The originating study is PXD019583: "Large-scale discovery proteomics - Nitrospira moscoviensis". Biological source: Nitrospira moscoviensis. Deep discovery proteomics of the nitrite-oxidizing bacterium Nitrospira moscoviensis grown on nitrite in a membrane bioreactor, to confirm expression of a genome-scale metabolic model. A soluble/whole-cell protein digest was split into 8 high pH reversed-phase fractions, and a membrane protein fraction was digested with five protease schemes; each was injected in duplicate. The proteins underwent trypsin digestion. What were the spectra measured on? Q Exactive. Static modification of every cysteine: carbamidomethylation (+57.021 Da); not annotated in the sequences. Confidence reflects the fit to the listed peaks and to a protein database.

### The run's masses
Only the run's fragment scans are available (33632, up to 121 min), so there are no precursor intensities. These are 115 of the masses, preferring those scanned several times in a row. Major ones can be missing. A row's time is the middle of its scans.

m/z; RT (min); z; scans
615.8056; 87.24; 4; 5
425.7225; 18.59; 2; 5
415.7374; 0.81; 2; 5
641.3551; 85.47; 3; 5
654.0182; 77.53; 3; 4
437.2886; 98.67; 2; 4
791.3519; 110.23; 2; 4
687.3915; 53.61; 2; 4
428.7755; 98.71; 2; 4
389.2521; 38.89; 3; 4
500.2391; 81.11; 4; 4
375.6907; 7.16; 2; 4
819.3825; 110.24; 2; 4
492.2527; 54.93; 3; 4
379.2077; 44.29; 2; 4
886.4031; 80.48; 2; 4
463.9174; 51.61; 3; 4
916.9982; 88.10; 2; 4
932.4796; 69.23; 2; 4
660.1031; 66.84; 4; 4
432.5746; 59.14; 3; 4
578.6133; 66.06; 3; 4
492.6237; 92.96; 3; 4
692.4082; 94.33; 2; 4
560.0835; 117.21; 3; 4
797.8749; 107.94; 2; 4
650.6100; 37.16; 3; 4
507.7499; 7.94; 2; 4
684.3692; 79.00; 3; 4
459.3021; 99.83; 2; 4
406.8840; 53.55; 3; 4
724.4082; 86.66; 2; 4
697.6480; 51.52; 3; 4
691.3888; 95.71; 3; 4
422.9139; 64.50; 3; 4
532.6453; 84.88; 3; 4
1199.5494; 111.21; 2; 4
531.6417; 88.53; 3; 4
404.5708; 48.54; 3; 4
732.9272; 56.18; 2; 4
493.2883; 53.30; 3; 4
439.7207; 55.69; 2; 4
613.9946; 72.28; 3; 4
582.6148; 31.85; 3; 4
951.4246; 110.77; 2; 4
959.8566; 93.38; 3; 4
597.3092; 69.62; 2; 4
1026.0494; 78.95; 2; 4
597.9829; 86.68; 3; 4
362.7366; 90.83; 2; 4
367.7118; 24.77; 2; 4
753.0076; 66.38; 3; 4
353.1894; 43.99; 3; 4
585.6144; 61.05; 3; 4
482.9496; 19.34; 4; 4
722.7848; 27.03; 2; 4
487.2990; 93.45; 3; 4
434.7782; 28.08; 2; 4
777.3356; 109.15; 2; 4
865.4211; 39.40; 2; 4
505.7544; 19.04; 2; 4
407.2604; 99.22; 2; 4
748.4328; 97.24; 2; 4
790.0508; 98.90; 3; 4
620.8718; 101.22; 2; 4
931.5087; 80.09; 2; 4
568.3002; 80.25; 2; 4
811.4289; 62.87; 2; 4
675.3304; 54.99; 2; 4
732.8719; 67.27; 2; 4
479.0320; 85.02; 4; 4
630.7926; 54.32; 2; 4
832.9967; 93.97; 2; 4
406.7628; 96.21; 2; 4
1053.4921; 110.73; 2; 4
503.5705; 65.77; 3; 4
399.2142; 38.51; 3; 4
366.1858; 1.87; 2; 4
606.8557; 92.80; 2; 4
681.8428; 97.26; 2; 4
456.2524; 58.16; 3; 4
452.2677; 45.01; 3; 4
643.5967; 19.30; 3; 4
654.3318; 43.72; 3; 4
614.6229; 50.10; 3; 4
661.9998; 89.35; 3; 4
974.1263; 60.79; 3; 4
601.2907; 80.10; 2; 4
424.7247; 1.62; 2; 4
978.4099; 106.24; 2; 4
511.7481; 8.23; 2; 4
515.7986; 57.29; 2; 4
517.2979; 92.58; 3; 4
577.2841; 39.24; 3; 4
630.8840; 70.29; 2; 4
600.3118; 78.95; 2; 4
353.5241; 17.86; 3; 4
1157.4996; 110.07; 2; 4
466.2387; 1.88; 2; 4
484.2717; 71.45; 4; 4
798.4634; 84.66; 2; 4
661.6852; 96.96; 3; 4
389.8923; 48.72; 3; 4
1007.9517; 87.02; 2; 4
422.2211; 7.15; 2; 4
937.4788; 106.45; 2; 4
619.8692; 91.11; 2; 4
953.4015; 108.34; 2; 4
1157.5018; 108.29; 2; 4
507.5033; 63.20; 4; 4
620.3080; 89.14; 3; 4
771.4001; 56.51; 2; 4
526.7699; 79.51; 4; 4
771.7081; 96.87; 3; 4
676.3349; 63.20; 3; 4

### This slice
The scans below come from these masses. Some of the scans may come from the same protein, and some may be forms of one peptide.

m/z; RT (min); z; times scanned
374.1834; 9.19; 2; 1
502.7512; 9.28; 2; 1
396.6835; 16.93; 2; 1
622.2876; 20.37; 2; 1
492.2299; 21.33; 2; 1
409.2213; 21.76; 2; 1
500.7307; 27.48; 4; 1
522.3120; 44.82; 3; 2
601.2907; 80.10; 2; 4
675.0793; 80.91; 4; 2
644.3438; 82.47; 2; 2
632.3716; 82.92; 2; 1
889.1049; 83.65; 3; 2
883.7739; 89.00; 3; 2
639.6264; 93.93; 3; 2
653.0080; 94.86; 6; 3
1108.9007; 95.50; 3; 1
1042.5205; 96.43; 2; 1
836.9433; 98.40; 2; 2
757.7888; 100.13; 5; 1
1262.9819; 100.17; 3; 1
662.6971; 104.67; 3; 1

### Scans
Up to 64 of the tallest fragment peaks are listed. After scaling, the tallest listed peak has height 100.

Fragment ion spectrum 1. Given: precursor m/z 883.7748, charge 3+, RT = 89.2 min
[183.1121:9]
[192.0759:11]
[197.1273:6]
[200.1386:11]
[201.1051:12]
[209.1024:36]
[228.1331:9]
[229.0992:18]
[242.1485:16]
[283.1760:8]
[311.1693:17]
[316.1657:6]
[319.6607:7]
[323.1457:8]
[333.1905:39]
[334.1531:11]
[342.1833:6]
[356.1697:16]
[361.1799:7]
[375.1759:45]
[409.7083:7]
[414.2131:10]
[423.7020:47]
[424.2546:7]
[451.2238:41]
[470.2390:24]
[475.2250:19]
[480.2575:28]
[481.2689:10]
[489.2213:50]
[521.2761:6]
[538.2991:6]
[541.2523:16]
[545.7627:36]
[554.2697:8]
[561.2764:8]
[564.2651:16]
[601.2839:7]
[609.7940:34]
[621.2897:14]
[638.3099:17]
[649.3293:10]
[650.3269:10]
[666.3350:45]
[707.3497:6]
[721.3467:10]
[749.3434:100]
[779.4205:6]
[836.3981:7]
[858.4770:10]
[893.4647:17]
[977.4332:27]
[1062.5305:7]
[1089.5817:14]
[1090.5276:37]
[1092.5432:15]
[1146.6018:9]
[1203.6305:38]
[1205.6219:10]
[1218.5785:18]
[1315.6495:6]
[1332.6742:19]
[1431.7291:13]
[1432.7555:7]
Best hit: AHFAHGQPMLQVEGGPVNIWFWK
Posterior probability: 99%
Protein: Putative nitrite oxidoreductase, membrane subunit (NITMOv2_0740, A0A0K2G877)
Fragment matches: internal PV = 197.1273 | internal QV-CO = 200.1386 | internal PM-CO = 201.1051 | b2 = 209.1024 | internal QV = 228.1331 | internal PM = 229.0992 | internal LQ = 242.1485 | internal PVN = 311.1693 | y2-NH3 = 316.1657 | internal HGQ = 323.1457 | y2 = 333.1905 | internal WF = 334.1531 | internal PML = 342.1833 | b3 = 356.1697 | b7(2+) = 375.1759 | internal NIW = 414.2131 | b8(2+) = 423.7020 | internal PVNI = 424.2546 | internal QPML = 470.2390 | y3 = 480.2575 | b9(2+) = 489.2213 | b10(2+) = 545.7627 | internal NIWF = 561.2764 | b5 = 564.2651 | b11-NH3(2+) = 601.2839 | b11(2+) = 609.7940 | b6 = 621.2897 | b12-H2O(2+) = 650.3269 | y4 = 666.3350 | a7 = 721.3467 | b7 = 749.3434 | y5 = 779.4205 | y6 = 893.4647 | b9 = 977.4332 | a10 = 1062.5305 | y8 = 1089.5817 | b10 = 1090.5276 | y9 = 1146.6018 | y10 = 1203.6305 | b11 = 1218.5785 | y11-NH3 = 1315.6495 | y11 = 1332.6742 | y12 = 1431.7291

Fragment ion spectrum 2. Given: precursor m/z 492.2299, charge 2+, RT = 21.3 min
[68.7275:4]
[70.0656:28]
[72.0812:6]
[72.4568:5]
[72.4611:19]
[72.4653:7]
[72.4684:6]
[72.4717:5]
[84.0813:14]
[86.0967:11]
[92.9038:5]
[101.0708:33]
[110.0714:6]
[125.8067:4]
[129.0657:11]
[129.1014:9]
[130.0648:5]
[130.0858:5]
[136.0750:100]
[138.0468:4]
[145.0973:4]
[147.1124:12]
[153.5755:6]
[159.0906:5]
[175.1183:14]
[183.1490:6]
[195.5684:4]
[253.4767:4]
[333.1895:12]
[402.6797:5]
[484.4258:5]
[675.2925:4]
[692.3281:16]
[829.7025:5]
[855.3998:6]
Best hit: GAYSNGTWK
Posterior probability: 99%
Protein: Putative nitrite oxidoreductase, membrane subunit (NITMOv2_0740, A0A0K2G877)
Fragment matches: imm(K-NH3) = 84.0813 | a2 = 101.0708 | b2 = 129.0657 | y1-H2O = 129.1014 | y1-NH3 = 130.0858 | imm(Y) = 136.0750 | y1 = 147.1124 | imm(W) = 159.0906 | y2 = 333.1895 | y6 = 692.3281 | y7 = 855.3998

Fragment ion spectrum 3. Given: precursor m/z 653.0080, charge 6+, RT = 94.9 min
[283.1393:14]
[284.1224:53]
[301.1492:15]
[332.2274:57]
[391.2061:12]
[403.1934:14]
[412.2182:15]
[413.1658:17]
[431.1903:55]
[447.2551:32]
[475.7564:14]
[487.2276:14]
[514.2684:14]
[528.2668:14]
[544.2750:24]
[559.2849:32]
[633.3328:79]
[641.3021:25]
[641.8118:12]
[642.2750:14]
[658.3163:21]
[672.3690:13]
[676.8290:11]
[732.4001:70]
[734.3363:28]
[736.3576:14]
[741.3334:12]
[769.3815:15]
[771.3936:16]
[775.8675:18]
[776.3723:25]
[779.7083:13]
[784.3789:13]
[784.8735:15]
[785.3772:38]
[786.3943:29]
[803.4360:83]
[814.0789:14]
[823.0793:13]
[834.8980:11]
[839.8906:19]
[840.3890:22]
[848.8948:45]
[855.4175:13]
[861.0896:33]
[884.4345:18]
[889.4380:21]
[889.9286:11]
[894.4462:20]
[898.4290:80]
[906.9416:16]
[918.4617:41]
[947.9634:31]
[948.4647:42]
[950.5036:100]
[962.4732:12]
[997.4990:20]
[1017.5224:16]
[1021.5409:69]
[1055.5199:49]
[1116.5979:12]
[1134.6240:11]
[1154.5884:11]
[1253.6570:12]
Best hit: VVFSRPLTTDHPEADTQVKPGEFINIAFAVWDGKK
Posterior probability: 90%
Protein: Putative nitrite oxidoreductase, membrane subunit (NITMOv2_0740, A0A0K2G877)
Fragment matches: internal PGE = 284.1224 | internal DGK = 301.1492 | y3 = 332.2274 | internal FSR = 391.2061 | internal KPGE = 412.2182 | internal PEAD = 413.1658 | internal PGEF = 431.1903 | y4 = 447.2551 | y8(2+) = 475.7564 | internal WDGK = 487.2276 | internal PLTTD = 528.2668 | internal PGEFI = 544.2750 | y5 = 633.3328 | internal PGEFIN = 658.3163 | y12-H2O(2+) = 672.3690 | y6 = 732.4001 | y7 = 803.4360 | b17(2+) = 947.9634 | b17(2+)+i = 948.4647 | y8 = 950.5036 | b18(2+) = 997.4990 | y9 = 1021.5409 | b10 = 1116.5979 | y10 = 1134.6240 | b11 = 1253.6570

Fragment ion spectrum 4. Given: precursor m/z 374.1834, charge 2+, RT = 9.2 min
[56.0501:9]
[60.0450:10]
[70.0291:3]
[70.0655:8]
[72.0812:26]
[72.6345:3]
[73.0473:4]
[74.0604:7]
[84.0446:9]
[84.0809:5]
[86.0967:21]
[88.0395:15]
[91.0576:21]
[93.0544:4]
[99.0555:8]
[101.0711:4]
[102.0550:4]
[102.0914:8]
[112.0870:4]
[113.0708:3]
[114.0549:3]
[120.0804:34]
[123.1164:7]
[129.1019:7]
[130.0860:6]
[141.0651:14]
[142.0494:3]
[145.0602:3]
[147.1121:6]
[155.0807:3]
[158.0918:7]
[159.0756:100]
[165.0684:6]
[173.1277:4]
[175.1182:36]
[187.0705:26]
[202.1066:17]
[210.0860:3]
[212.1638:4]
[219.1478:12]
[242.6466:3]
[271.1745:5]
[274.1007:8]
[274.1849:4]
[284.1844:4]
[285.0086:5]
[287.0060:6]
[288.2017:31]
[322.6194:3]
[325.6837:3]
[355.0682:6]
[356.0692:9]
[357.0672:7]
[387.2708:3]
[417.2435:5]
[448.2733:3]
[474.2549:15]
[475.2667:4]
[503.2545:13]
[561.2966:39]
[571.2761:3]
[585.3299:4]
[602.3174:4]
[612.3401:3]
Best hit: DASGELR
Posterior probability: 95%
Protein: Putative nitrite oxidoreductase, membrane subunit (NITMOv2_0740, A0A0K2G877)
Fragment matches: imm(S) = 60.0450 | imm(E-H2O) = 84.0446 | imm(L/I) = 86.0967 | a1 = 88.0395 | imm(E) = 102.0550 | imm(R-NH3) = 112.0870 | internal SG = 145.0602 | y1-NH3 = 158.0918 | a2 = 159.0756 | y1 = 175.1182 | b2 = 187.0705 | y2-NH3 = 271.1745 | b3 = 274.1007 | y2 = 288.2017 | y3 = 417.2435 | y5 = 561.2966

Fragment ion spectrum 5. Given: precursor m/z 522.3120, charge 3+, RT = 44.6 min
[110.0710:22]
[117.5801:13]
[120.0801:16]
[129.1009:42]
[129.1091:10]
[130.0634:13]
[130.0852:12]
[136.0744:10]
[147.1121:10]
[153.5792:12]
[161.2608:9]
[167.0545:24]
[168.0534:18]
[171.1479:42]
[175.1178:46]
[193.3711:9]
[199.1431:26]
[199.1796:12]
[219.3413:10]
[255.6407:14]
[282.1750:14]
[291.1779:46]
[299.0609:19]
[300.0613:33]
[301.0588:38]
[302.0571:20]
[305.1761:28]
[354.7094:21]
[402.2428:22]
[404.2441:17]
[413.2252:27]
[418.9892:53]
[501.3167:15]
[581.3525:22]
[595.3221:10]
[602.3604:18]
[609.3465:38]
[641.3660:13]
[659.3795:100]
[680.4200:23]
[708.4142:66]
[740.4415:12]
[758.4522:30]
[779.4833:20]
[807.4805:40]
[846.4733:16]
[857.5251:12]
Best hit: QRQPVVVVGTVLNR
Posterior probability: 99%
Protein: Penicillin-binding protein activator LpoB (NITMOv2_3177, A0A0K2GF46)
Fragment matches: internal VV-CO = 171.1479 | y1 = 175.1178 | internal VV = 199.1431 | b4(2+) = 255.6407 | b5(2+) = 305.1761 | b6(2+) = 354.7094 | y3 = 402.2428 | b7(2+) = 404.2441 | b3 = 413.2252 | y4 = 501.3167 | a5 = 581.3525 | y5 = 602.3604 | b5 = 609.3465 | y6-H2O = 641.3660 | y6 = 659.3795 | a6 = 680.4200 | b6 = 708.4142 | y7-H2O = 740.4415 | y7 = 758.4522 | a7 = 779.4833 | b7 = 807.4805 | y8 = 857.5251

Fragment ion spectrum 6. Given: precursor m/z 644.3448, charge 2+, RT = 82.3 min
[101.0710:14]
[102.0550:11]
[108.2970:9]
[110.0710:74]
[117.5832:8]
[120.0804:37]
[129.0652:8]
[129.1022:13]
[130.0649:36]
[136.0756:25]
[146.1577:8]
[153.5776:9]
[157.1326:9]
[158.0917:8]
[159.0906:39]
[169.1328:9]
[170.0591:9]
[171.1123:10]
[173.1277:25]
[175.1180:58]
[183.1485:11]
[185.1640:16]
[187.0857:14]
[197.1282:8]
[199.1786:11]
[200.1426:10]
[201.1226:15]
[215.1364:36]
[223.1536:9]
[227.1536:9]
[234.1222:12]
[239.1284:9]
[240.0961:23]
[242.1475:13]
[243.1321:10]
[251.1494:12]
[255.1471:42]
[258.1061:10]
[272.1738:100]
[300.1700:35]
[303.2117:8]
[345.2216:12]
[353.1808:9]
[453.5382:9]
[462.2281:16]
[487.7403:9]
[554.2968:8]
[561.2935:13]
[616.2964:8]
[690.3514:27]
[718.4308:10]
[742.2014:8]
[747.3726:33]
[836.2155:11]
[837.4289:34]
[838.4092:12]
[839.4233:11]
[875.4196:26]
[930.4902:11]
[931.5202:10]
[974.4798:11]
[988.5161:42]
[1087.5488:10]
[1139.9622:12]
Best hit: WIIQWVASER
Posterior probability: 99%
Protein: Lipid A biosynthesis N-terminal domain-containing protein (NITMOv2_4435, A0A0K2GIW4)
Fragment matches: imm(Q) = 101.0710 | imm(E) = 102.0550 | y1-NH3 = 158.0917 | imm(W) = 159.0906 | y1 = 175.1180 | a2 = 272.1738 | b2 = 300.1700 | y4 = 462.2281 | y5 = 561.2935 | y6 = 747.3726 | y7 = 875.4196 | y8 = 988.5161

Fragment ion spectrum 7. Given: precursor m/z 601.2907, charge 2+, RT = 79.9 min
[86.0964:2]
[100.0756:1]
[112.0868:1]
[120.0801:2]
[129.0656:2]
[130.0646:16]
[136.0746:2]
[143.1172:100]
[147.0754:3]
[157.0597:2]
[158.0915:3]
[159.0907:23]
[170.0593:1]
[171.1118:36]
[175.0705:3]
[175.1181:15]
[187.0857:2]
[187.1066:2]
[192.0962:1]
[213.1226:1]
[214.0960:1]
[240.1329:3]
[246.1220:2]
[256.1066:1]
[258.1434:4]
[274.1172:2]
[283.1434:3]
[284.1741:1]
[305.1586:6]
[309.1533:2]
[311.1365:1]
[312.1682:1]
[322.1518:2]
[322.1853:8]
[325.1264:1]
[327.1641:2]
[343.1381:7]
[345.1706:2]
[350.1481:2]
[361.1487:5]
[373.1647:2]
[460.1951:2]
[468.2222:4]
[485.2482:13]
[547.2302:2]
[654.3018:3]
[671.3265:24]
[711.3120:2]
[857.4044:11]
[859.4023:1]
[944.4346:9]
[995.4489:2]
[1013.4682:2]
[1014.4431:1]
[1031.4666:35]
Best hit: AVSSWWYFR
Posterior probability: 99%
Protein: Putative nitrite oxidoreductase, membrane subunit (NITMOv2_0740, A0A0K2G877)
Fragment matches: imm(R-NH3) = 112.0868 | imm(F) = 120.0801 | imm(Y) = 136.0746 | a2 = 143.1172 | internal SS-CO = 147.0754 | internal SS-H2O = 157.0597 | y1-NH3 = 158.0915 | imm(W) = 159.0907 | b2 = 171.1118 | internal SS = 175.0705 | y1 = 175.1181 | internal VS = 187.1066 | b3-H2O = 240.1329 | internal SW-CO = 246.1220 | internal SW-H2O = 256.1066 | b3 = 258.1434 | internal SW = 274.1172 | internal YF-CO = 283.1434 | y2-NH3 = 305.1586 | internal YF = 311.1365 | internal WY-CO = 322.1518 | y2 = 322.1853 | b4-H2O = 327.1641 | internal SSW-H2O = 343.1381 | internal WW-CO = 345.1706 | internal WY = 350.1481 | internal SSW = 361.1487 | internal WW = 373.1647 | internal SWW = 460.1951 | y3-NH3 = 468.2222 | y3 = 485.2482 | internal SSWW = 547.2302 | y4-NH3 = 654.3018 | y4 = 671.3265 | y5 = 857.4044 | y6 = 944.4346 | y7-NH3 = 1014.4431 | y7 = 1031.4666

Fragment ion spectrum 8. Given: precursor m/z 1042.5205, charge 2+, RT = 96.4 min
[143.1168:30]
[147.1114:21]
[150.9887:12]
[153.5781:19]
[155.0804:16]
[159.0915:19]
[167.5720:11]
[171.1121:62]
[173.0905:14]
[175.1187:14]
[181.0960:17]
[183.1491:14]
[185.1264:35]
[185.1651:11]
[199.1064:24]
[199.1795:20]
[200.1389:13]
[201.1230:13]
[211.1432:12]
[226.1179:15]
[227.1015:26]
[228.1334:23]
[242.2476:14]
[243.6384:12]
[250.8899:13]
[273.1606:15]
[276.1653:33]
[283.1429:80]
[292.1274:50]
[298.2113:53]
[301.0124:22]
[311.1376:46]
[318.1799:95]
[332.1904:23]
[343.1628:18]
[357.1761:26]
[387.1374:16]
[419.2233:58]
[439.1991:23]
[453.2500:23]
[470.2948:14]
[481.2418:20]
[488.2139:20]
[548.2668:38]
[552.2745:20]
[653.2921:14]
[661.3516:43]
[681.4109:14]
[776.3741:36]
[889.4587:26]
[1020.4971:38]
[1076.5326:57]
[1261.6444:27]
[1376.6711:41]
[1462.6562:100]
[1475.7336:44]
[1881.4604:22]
Best hit: AVFYQVDLQMIDLESNAK
Posterior probability: 99%
Protein: Penicillin-binding protein activator LpoB (NITMOv2_3177, A0A0K2GF46)
Fragment matches: a2 = 143.1168 | y1 = 147.1114 | b2 = 171.1121 | y2-H2O = 200.1389 | y2-NH3 = 201.1230 | b3 = 318.1799 | y3 = 332.1904 | internal QVD = 343.1628 | internal DLQ = 357.1761 | y4 = 419.2233 | internal FYQ = 439.1991 | a4 = 453.2500 | b4 = 481.2418 | internal DLQM = 488.2139 | y5 = 548.2668 | y6 = 661.3516 | y7 = 776.3741 | y8 = 889.4587 | y9 = 1020.4971 | y11 = 1261.6444 | y12 = 1376.6711 | y13 = 1475.7336

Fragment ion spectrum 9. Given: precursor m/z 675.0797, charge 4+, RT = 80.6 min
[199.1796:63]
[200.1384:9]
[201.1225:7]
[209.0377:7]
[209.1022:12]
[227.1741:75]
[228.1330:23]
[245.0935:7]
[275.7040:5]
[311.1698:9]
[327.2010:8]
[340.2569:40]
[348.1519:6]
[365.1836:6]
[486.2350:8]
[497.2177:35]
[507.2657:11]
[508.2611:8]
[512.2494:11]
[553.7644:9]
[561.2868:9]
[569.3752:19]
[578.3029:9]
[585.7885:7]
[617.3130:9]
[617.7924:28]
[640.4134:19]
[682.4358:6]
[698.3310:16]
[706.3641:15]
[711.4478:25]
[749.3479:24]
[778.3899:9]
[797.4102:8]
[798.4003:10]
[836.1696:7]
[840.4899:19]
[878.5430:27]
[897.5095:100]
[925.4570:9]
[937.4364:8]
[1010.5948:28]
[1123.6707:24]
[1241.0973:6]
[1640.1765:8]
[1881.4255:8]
Best hit: AHFAHGQPM[Oxidation]LQVEGGPVNIWFW[Dioxidation]K
Posterior probability: 40%
Protein: Putative nitrite oxidoreductase, membrane subunit (NITMOv2_0740, A0A0K2G877), if the peptide is right
Fragment matches: b2 = 209.1022 | internal PVN = 311.1698 | internal VNI = 327.2010 | y2-NH3 = 348.1519 | y2 = 365.1836 | internal QPM[Oxidation]L = 486.2350 | b9(2+) = 497.2177 | y3 = 512.2494 | b10(2+) = 553.7644 | y8(2+) = 561.2868 | b11(2+) = 617.7924 | y4 = 698.3310 | b7 = 749.3479 | b21(3+) = 778.3899 | y6 = 925.4570

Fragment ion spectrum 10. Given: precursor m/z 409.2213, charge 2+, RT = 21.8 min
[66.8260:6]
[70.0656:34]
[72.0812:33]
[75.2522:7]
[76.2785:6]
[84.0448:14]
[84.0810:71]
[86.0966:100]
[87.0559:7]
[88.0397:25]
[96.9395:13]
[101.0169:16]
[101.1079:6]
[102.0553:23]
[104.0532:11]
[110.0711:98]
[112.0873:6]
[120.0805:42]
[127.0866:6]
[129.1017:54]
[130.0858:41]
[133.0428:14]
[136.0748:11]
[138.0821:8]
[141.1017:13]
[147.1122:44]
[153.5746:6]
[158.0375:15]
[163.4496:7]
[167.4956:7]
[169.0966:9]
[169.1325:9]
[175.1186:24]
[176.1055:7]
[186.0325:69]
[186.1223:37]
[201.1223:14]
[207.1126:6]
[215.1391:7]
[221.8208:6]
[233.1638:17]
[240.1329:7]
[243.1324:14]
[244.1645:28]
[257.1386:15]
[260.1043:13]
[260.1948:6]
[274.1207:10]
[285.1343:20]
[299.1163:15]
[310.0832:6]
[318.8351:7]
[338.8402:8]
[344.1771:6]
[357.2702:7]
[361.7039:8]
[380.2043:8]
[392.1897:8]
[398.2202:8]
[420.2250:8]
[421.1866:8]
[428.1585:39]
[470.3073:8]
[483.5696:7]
Best hit: unassigned

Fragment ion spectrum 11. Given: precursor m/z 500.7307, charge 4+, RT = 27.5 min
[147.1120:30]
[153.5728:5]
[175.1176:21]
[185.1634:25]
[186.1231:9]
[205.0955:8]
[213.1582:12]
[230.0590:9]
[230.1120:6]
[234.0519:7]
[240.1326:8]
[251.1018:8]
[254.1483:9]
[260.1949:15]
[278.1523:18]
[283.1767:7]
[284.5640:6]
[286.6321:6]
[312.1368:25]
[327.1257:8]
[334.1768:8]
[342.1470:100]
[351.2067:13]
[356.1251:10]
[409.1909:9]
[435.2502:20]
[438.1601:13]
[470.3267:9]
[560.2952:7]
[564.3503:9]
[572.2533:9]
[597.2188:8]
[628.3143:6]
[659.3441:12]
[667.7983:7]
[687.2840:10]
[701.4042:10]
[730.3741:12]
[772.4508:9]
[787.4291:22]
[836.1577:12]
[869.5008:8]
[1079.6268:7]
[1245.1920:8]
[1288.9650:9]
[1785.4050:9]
Best hit: EDTQKAPGKETGADYMMK
Posterior probability: 90%
Protein: Penicillin-binding protein activator LpoB (NITMOv2_3177, A0A0K2GF46)
Fragment matches: y1 = 147.1120 | y2 = 278.1523 | y4(2+) = 286.6321 | y3 = 409.1909 | y4 = 572.2533 | y5 = 687.2840

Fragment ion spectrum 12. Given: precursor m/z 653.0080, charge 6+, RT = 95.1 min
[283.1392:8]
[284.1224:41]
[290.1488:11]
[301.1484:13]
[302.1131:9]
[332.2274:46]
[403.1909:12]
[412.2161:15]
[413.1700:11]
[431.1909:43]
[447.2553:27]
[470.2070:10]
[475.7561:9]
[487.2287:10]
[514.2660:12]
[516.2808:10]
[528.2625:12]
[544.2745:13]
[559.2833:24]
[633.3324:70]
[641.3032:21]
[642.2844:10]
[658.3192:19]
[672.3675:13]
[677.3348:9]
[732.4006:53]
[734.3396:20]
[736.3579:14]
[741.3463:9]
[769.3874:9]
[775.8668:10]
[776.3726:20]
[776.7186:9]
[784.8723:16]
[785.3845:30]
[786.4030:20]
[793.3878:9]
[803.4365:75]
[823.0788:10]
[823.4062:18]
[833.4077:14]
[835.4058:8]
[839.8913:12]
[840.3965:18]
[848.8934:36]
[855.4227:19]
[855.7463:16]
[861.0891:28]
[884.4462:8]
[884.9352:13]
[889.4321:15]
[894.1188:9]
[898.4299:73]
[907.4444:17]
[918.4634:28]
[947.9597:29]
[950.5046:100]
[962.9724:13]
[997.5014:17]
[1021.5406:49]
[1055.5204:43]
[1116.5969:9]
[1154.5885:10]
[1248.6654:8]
Same precursor as scan 3 and at about the same time. The peaks in common include scan 3's y3, y4, y5, y6, y7, y8, y8(2+) and y9.
Best hit: VVFSRPLTTDHPEADTQVKPGEFINIAFAVWDGKK
Posterior probability: 90%
Protein: Putative nitrite oxidoreductase, membrane subunit (NITMOv2_0740, A0A0K2G877)
Fragment matches: internal PGE = 284.1224 | internal AFA = 290.1488 | internal DGK = 301.1484 | y3 = 332.2274 | internal KPGE = 412.2161 | internal PGEF = 431.1909 | y4 = 447.2553 | y8(2+) = 475.7561 | internal WDGK = 487.2287 | internal PLTTD = 528.2625 | internal PGEFI = 544.2745 | y5 = 633.3324 | internal PGEFIN = 658.3192 | y12-H2O(2+) = 672.3675 | y6 = 732.4006 | y7-NH3 = 786.4030 | y7 = 803.4365 | b15(2+) = 833.4077 | b17(2+) = 947.9597 | y8 = 950.5046 | b18(2+) = 997.5014 | y9 = 1021.5406 | b10 = 1116.5969 | y11 = 1248.6654

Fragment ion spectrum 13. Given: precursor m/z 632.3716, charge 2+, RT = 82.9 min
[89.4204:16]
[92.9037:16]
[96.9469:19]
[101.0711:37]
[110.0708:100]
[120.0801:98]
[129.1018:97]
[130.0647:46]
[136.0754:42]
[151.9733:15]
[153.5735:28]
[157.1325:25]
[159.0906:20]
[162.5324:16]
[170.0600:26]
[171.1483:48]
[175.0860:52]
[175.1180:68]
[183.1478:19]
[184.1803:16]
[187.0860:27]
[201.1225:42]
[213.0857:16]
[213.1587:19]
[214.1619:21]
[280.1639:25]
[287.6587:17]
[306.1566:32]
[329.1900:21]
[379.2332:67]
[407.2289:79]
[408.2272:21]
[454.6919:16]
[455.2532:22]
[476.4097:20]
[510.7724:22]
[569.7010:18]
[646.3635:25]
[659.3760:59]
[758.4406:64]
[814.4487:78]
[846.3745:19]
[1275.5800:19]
Relative to scan 5, this peptide measures about 301.19 Da lighter. The peaks in common include that scan's y1, y6 and y7. Shifted by that mass: that scan's b6 to 407.2289 (b4 here).
Best hit: [Gln->pyro-Glu]-QPVVVVGTVLNR
Posterior probability: 90%
Protein: Penicillin-binding protein activator LpoB (NITMOv2_3177, A0A0K2GF46)
Fragment matches: imm(Q) = 101.0711 | y1 = 175.1180 | a3 = 280.1639 | a4 = 379.2332 | b4 = 407.2289 | y6 = 659.3760 | y7 = 758.4406

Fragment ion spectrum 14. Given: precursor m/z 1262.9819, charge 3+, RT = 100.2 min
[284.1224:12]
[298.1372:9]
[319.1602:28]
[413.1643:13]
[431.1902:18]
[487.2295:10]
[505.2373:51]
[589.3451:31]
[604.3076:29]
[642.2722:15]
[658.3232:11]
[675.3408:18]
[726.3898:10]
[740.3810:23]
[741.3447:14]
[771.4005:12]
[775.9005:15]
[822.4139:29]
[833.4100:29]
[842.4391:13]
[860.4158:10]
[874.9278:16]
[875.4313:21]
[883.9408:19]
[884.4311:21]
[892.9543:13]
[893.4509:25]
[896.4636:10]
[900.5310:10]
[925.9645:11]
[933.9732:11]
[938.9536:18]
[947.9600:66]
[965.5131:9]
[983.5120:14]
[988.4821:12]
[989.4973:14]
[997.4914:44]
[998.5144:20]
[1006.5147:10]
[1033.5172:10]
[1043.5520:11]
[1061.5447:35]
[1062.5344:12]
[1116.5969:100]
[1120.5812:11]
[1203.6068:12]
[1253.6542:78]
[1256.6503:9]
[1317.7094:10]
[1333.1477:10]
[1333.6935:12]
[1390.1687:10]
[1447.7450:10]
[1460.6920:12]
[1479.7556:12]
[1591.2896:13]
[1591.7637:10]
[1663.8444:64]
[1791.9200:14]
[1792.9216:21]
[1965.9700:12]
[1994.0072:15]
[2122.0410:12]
Best hit: VVFSRPLTTDHPEADTQVKPGEFINIAFAVWDGK at M+2
Posterior probability: 99%
Protein: Putative nitrite oxidoreductase, membrane subunit (NITMOv2_0740, A0A0K2G877)
Fragment matches: internal PGE = 284.1224 | internal PEA = 298.1372 | y3 = 319.1602 | internal PEAD = 413.1643 | internal PGEF = 431.1902 | y4-H2O = 487.2295 | y4 = 505.2373 | b5 = 589.3451 | y5 = 604.3076 | internal PEADTQ = 642.2722 | y6-NH3 = 658.3232 | y6 = 675.3408 | b13(2+) = 740.3810 | b14(2+) = 775.9005 | y7 = 822.4139 | b15(2+) = 833.4100 | b16-H2O(2+) = 874.9278 | y8-H2O = 875.4313 | b16(2+) = 883.9408 | y8 = 893.4509 | y16(2+) = 896.4636 | b8 = 900.5310 | b17-H2O(2+) = 938.9536 | b17(2+) = 947.9600 | b18-H2O(2+) = 988.4821 | y9-NH3 = 989.4973 | b18(2+) = 997.4914 | b19(2+) = 1061.5447 | b10 = 1116.5969 | y10 = 1120.5812 | b11 = 1253.6542 | p-NH3(3+) = 1256.6503 | b12-NH3 = 1333.6935 | b13 = 1479.7556 | b29(2+) = 1591.2896 | y15 = 1663.8444 | y16 = 1791.9200 | y16+i = 1792.9216 | b18 = 1994.0072

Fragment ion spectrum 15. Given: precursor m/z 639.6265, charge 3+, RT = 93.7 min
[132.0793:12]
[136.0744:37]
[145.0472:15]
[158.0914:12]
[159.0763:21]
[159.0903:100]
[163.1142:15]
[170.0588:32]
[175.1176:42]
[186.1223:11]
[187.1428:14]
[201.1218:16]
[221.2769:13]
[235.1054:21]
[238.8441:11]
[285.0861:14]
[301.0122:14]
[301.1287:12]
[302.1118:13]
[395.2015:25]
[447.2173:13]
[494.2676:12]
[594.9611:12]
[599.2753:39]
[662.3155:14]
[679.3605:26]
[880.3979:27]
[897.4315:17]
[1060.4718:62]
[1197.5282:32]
Best hit: unassigned

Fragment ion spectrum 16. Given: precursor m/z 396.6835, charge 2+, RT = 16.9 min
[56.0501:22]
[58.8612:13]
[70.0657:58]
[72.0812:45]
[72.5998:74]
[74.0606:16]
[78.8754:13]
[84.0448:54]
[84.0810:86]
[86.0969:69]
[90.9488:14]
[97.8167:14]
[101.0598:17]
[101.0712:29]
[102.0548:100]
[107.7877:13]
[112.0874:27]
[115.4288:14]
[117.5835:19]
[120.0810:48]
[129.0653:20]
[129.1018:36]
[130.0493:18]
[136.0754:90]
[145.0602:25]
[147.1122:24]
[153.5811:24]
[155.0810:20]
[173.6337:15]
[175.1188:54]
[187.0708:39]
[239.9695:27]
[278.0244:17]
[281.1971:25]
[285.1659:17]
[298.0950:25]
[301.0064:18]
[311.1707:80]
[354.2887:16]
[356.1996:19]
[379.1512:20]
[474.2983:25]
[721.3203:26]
Best hit: no peptide assigned

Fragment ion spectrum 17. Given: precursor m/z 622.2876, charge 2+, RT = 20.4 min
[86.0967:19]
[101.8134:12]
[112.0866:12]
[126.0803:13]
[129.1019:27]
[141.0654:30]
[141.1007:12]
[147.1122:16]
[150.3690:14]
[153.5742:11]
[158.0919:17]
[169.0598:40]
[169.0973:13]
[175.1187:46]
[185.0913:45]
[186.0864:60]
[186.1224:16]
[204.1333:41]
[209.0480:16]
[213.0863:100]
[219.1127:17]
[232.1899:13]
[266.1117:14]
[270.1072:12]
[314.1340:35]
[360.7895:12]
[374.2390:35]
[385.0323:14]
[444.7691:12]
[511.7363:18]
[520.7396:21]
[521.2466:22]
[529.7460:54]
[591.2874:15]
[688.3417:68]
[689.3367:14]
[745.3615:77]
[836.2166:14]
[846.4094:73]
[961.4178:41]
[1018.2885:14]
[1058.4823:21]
Best hit: ANPDTGPGCGLGK
Posterior probability: 99%
Protein: Orotate phosphoribosyltransferase (Modular protein) (NITMOv2_4557, A0A0K2GJ23)
Fragment matches: imm(L/I) = 86.0967 | y1-H2O = 129.1019 | y1 = 147.1122 | a2 = 158.0919 | b2-NH3 = 169.0598 | internal PD-CO = 185.0913 | b2 = 186.0864 | y2-H2O = 186.1224 | y2 = 204.1333 | internal PD = 213.0863 | b3-NH3 = 266.1117 | internal PDT = 314.1340 | y4 = 374.2390 | y11-H2O(2+) = 520.7396 | y11(2+) = 529.7460 | y6 = 591.2874 | y7 = 688.3417 | y8 = 745.3615 | y9 = 846.4094 | y11 = 1058.4823

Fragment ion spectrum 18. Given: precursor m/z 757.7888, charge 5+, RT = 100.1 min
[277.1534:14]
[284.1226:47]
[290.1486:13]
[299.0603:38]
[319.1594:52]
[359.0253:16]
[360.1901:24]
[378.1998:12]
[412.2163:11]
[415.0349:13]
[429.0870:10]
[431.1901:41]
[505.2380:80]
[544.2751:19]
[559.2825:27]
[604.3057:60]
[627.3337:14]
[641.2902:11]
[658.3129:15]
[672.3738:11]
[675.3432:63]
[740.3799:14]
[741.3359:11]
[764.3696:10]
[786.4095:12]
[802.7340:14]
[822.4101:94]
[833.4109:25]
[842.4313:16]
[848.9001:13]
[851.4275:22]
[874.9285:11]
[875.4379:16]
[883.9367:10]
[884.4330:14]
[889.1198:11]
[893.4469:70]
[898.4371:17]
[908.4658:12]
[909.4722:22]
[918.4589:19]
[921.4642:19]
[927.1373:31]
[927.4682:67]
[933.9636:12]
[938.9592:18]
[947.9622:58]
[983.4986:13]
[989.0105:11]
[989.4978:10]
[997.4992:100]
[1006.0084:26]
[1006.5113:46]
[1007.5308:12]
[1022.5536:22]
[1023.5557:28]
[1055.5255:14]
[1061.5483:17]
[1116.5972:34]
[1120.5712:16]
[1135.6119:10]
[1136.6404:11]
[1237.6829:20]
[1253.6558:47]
Against scan 3, the neutral mass is about 128.10 Da lighter. Shared peaks include that scan's b10, b11, b17(2+) and b18(2+). Shifted by that mass: that scan's y4 to 319.1594 (y3 here), y5 to 505.2380 (y4 here), y6 to 604.3057 (y5 here), y7 to 675.3432 (y6 here), y8 to 822.4101 (y7 here).
Best hit: VVFSRPLTTDHPEADTQVKPGEFINIAFAVWDGK
Posterior probability: 99%
Protein: Putative nitrite oxidoreductase, membrane subunit (NITMOv2_0740, A0A0K2G877)
Fragment matches: internal PGE = 284.1226 | internal AFA = 290.1486 | y3 = 319.1594 | internal KPGE = 412.2163 | internal PGEF = 431.1901 | y4 = 505.2380 | internal PGEFI = 544.2751 | y5 = 604.3057 | b11(2+) = 627.3337 | y6-NH3 = 658.3129 | y6 = 675.3432 | b13(2+) = 740.3799 | y7 = 822.4101 | b15(2+) = 833.4109 | b23(3+) = 851.4275 | b16-H2O(2+) = 874.9285 | y8-H2O = 875.4379 | b16(2+) = 883.9367 | b16(2+)+i = 884.4330 | b24(3+) = 889.1198 | y8 = 893.4469 | b25(3+) = 927.1373 | b25(3+)+i = 927.4682 | b17-H2O(2+) = 938.9592 | b17(2+) = 947.9622 | y9-NH3 = 989.4978 | b18(2+) = 997.4992 | b19(2+) = 1061.5483 | b10 = 1116.5972 | y10 = 1120.5712 | b11 = 1253.6558

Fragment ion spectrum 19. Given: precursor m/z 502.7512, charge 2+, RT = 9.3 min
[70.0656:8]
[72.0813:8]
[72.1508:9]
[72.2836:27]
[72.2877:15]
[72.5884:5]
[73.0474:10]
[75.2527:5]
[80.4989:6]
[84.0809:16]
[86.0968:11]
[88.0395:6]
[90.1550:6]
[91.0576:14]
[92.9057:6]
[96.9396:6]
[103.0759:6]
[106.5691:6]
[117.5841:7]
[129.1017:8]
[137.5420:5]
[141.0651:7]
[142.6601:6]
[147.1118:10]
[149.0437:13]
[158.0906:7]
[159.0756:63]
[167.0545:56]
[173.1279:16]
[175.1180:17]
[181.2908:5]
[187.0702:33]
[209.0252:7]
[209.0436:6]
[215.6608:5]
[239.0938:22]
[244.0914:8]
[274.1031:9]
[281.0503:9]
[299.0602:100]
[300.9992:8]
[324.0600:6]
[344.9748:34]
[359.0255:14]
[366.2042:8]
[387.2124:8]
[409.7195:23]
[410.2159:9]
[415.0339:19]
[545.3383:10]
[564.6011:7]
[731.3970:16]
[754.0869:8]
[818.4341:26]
Compared with scan 4, this peptide measures about 257.14 Da heavier. Recurring here: scan 4's b2 and b3. Shifted by that mass: scan 4's y2 to 545.3383 (y4 here), y5 to 818.4341 (y7 here).
Best hit: DASGELREK
Posterior probability: 95%
Protein: Putative nitrite oxidoreductase, membrane subunit (NITMOv2_0740, A0A0K2G877)
Fragment matches: imm(K-NH3) = 84.0809 | imm(L/I) = 86.0968 | a1 = 88.0395 | y1-H2O = 129.1017 | y1 = 147.1118 | a2 = 159.0756 | b2 = 187.0702 | b3 = 274.1031 | y6(2+) = 366.2042 | y7(2+) = 409.7195 | y4 = 545.3383 | y6 = 731.3970 | y7 = 818.4341

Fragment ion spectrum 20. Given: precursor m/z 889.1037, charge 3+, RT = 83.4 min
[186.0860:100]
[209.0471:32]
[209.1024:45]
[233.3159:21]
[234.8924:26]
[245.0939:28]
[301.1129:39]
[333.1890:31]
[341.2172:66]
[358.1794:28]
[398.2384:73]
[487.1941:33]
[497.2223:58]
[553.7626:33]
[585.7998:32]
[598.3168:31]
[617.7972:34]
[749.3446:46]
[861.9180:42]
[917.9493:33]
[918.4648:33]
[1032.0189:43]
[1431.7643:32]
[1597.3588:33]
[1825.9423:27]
Compared with scan 1, this peptide measures about 15.99 Da heavier. Recurring here: scan 1's b2, b7 and y2. Shifted by that mass, divided by the ion's charge: that scan's b9(2+) to 497.2223, b10(2+) to 553.7626, b11(2+) to 617.7972.
Best hit: AHFAHGQPM[Oxidation]LQVEGGPVNIWFWK
Posterior probability: 90%
Protein: Putative nitrite oxidoreductase, membrane subunit (NITMOv2_0740, A0A0K2G877)
Fragment matches: b2 = 209.1024 | y2 = 333.1890 | internal LQV = 341.2172 | internal PM[Oxidation]L = 358.1794 | b9(2+) = 497.2223 | b10(2+) = 553.7626 | b11(2+) = 617.7972 | b7 = 749.3446 | y12 = 1431.7643

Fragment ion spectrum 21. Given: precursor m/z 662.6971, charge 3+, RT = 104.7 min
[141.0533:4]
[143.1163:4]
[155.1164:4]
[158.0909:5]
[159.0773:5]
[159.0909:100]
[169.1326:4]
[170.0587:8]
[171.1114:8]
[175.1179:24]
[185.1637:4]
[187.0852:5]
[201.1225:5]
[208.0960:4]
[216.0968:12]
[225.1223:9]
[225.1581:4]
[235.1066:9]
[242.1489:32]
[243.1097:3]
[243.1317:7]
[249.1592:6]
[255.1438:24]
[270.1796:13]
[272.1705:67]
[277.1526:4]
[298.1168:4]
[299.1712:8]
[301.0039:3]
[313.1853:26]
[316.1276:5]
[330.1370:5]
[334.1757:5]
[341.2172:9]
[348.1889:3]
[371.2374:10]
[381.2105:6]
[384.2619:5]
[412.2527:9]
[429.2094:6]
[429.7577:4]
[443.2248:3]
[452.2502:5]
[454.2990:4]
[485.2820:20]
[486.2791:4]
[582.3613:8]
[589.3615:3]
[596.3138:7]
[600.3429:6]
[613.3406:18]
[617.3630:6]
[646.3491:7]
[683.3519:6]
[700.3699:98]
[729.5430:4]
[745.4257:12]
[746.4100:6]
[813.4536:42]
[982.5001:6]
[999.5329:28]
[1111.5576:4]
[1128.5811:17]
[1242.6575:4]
Best hit: LQAVVAYIEWLSQNVPR
Posterior probability: 99%
Protein: Putative Quinol-cytochrome c reductase, cytochrome c subunit (NITMOv2_3959, A0A0K2GHA2)
Fragment matches: internal AV-CO = 143.1163 | y1-NH3 = 158.0909 | imm(W) = 159.0909 | internal AV = 171.1114 | y1 = 175.1179 | internal LS = 201.1225 | internal SQ = 216.0968 | b2-NH3 = 225.1223 | internal AY = 235.1066 | b2 = 242.1489 | internal QN = 243.1097 | internal IE = 243.1317 | internal YI-CO = 249.1592 | y2-NH3 = 255.1438 | internal AVV = 270.1796 | y2 = 272.1705 | internal YI = 277.1526 | internal EW-H2O = 298.1168 | internal QAV = 299.1712 | b3 = 313.1853 | internal EW = 316.1276 | internal SQN = 330.1370 | internal VAY = 334.1757 | internal AVVA = 341.2172 | internal AYI = 348.1889 | y3 = 371.2374 | a4 = 384.2619 | b4 = 412.2527 | internal IEW = 429.2094 | internal LSQN = 443.2248 | y4 = 485.2820 | b6 = 582.3613 | y5-NH3 = 596.3138 | y5 = 613.3406 | y6-NH3 = 683.3519 | y6 = 700.3699 | b7 = 745.4257 | y7 = 813.4536 | y8-NH3 = 982.5001 | y8 = 999.5329 | y9-NH3 = 1111.5576 | y9 = 1128.5811

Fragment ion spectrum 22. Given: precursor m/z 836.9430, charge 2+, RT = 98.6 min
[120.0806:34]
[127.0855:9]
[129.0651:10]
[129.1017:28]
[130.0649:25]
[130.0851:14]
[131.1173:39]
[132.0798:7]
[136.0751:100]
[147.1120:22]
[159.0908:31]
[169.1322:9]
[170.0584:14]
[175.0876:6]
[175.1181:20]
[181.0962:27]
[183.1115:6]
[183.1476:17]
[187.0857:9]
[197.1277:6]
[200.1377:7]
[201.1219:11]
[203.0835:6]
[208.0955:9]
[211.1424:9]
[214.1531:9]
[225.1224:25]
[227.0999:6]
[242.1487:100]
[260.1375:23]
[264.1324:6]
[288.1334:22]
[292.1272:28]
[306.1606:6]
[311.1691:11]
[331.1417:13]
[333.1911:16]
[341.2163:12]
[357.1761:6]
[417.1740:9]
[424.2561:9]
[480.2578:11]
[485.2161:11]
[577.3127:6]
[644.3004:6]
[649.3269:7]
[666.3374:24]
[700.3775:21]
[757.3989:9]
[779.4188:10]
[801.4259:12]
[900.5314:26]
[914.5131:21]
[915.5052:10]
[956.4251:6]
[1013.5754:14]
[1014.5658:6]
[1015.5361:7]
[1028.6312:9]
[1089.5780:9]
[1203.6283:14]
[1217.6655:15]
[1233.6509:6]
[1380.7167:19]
Relative to scan 1, this peptide measures about 976.43 Da lighter. The peaks in common include scan 1's y2, y3, y4, y5, y8 and y10. Moved by the same mass: that scan's b11 to 242.1487 (b2 here).
Best hit: LQVEGGPVNIWFWK
Posterior probability: 99%
Protein: Putative nitrite oxidoreductase, membrane subunit (NITMOv2_0740, A0A0K2G877)
Fragment matches: imm(F) = 120.0806 | y1-H2O = 129.1017 | y1-NH3 = 130.0851 | y1 = 147.1120 | imm(W) = 159.0908 | a2 = 214.1531 | b2-NH3 = 225.1224 | b2 = 242.1487 | internal PVN = 311.1691 | y2 = 333.1911 | b3 = 341.2163 | internal QVE = 357.1761 | internal PVNI = 424.2561 | y3 = 480.2578 | y4 = 666.3374 | internal PVNIWF = 757.3989 | y5 = 779.4188 | y8 = 1089.5780 | y10 = 1203.6283

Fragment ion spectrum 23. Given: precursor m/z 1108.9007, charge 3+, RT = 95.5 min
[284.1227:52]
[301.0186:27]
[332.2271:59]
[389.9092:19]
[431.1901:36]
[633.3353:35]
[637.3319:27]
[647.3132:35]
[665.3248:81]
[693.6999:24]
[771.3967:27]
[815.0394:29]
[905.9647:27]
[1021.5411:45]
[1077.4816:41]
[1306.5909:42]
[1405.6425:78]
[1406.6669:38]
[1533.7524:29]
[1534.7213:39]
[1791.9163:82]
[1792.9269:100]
Against scan 3, the neutral mass is about 588.32 Da lighter. Recurring here: scan 3's y3, y5 and y9. Moved by the same mass: scan 3's b11 to 665.3248 (b6 here).
Best hit: PLTTDHPEADTQVKPGEFINIAFAVWDGKK
Posterior probability: 90%
Protein: Putative nitrite oxidoreductase, membrane subunit (NITMOv2_0740, A0A0K2G877)
Fragment matches: internal PGE = 284.1227 | y3 = 332.2271 | internal PGEF = 431.1901 | y5 = 633.3353 | a6 = 637.3319 | b6-H2O = 647.3132 | b6 = 665.3248 | y9 = 1021.5411 | b10 = 1077.4816 | b12 = 1306.5909 | b13 = 1405.6425 | b14 = 1533.7524 | y16 = 1791.9163 | y16+i = 1792.9269

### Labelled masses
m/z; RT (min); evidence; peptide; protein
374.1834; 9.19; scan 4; DASGELR; Putative nitrite oxidoreductase, membrane subunit (A0A0K2G877)
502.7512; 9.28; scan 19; DASGELREK; Putative nitrite oxidoreductase, membrane subunit (A0A0K2G877)
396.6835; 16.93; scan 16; unknown; -
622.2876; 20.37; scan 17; ANPDTGPGCGLGK; Orotate phosphoribosyltransferase (Modular protein) (A0A0K2GJ23)
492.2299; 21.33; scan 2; GAYSNGTWK; Putative nitrite oxidoreductase, membrane subunit (A0A0K2G877)
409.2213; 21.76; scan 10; unknown; -
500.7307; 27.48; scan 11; EDTQKAPGKETGADYMMK; Penicillin-binding protein activator LpoB (A0A0K2GF46)
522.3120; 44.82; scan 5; QRQPVVVVGTVLNR; Penicillin-binding protein activator LpoB (A0A0K2GF46)
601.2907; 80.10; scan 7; AVSSWWYFR; Putative nitrite oxidoreductase, membrane subunit (A0A0K2G877)
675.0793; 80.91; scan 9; AHFAHGQPM[Oxidation]LQVEGGPVNIWFW[Dioxidation]K (only a guess); Putative nitrite oxidoreductase, membrane subunit (A0A0K2G877), if the peptide is right
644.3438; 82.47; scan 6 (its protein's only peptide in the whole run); WIIQWVASER; Lipid A biosynthesis N-terminal domain-containing protein (A0A0K2GIW4) (rests on one peptide)
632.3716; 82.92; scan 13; [Gln->pyro-Glu]-QPVVVVGTVLNR; Penicillin-binding protein activator LpoB (A0A0K2GF46)
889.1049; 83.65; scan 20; AHFAHGQPM[Oxidation]LQVEGGPVNIWFWK; Putative nitrite oxidoreductase, membrane subunit (A0A0K2G877)
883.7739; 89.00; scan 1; AHFAHGQPMLQVEGGPVNIWFWK; Putative nitrite oxidoreductase, membrane subunit (A0A0K2G877)
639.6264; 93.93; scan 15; unknown; -
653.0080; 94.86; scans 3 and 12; VVFSRPLTTDHPEADTQVKPGEFINIAFAVWDGKK; Putative nitrite oxidoreductase, membrane subunit (A0A0K2G877)
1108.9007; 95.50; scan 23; PLTTDHPEADTQVKPGEFINIAFAVWDGKK; Putative nitrite oxidoreductase, membrane subunit (A0A0K2G877)
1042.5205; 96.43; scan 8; AVFYQVDLQMIDLESNAK; Penicillin-binding protein activator LpoB (A0A0K2GF46)
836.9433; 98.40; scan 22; LQVEGGPVNIWFWK; Putative nitrite oxidoreductase, membrane subunit (A0A0K2G877)
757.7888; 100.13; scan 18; VVFSRPLTTDHPEADTQVKPGEFINIAFAVWDGK; Putative nitrite oxidoreductase, membrane subunit (A0A0K2G877)
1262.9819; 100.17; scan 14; VVFSRPLTTDHPEADTQVKPGEFINIAFAVWDGK at M+2; Putative nitrite oxidoreductase, membrane subunit (A0A0K2G877)
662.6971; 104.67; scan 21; LQAVVAYIEWLSQNVPR; Putative Quinol-cytochrome c reductase, cytochrome c subunit (A0A0K2GHA2)

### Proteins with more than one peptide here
- Scans 1, 2, 3, 4, 7, 12, 14, 18, 19, 20, 22 and 23: 9 peptides of Putative nitrite oxidoreductase, membrane subunit (NITMOv2_0740, A0A0K2G877). These scans cover residues 126-148, 177-229 and 234-242 of its 279 residues. Scan 9 may belong here too.
- Scans 5, 8, 11 and 13: 4 peptides of Penicillin-binding protein activator LpoB (NITMOv2_3177, A0A0K2GF46). These scans cover residues 73-86, 135-152 and 167-184 of its 203 residues.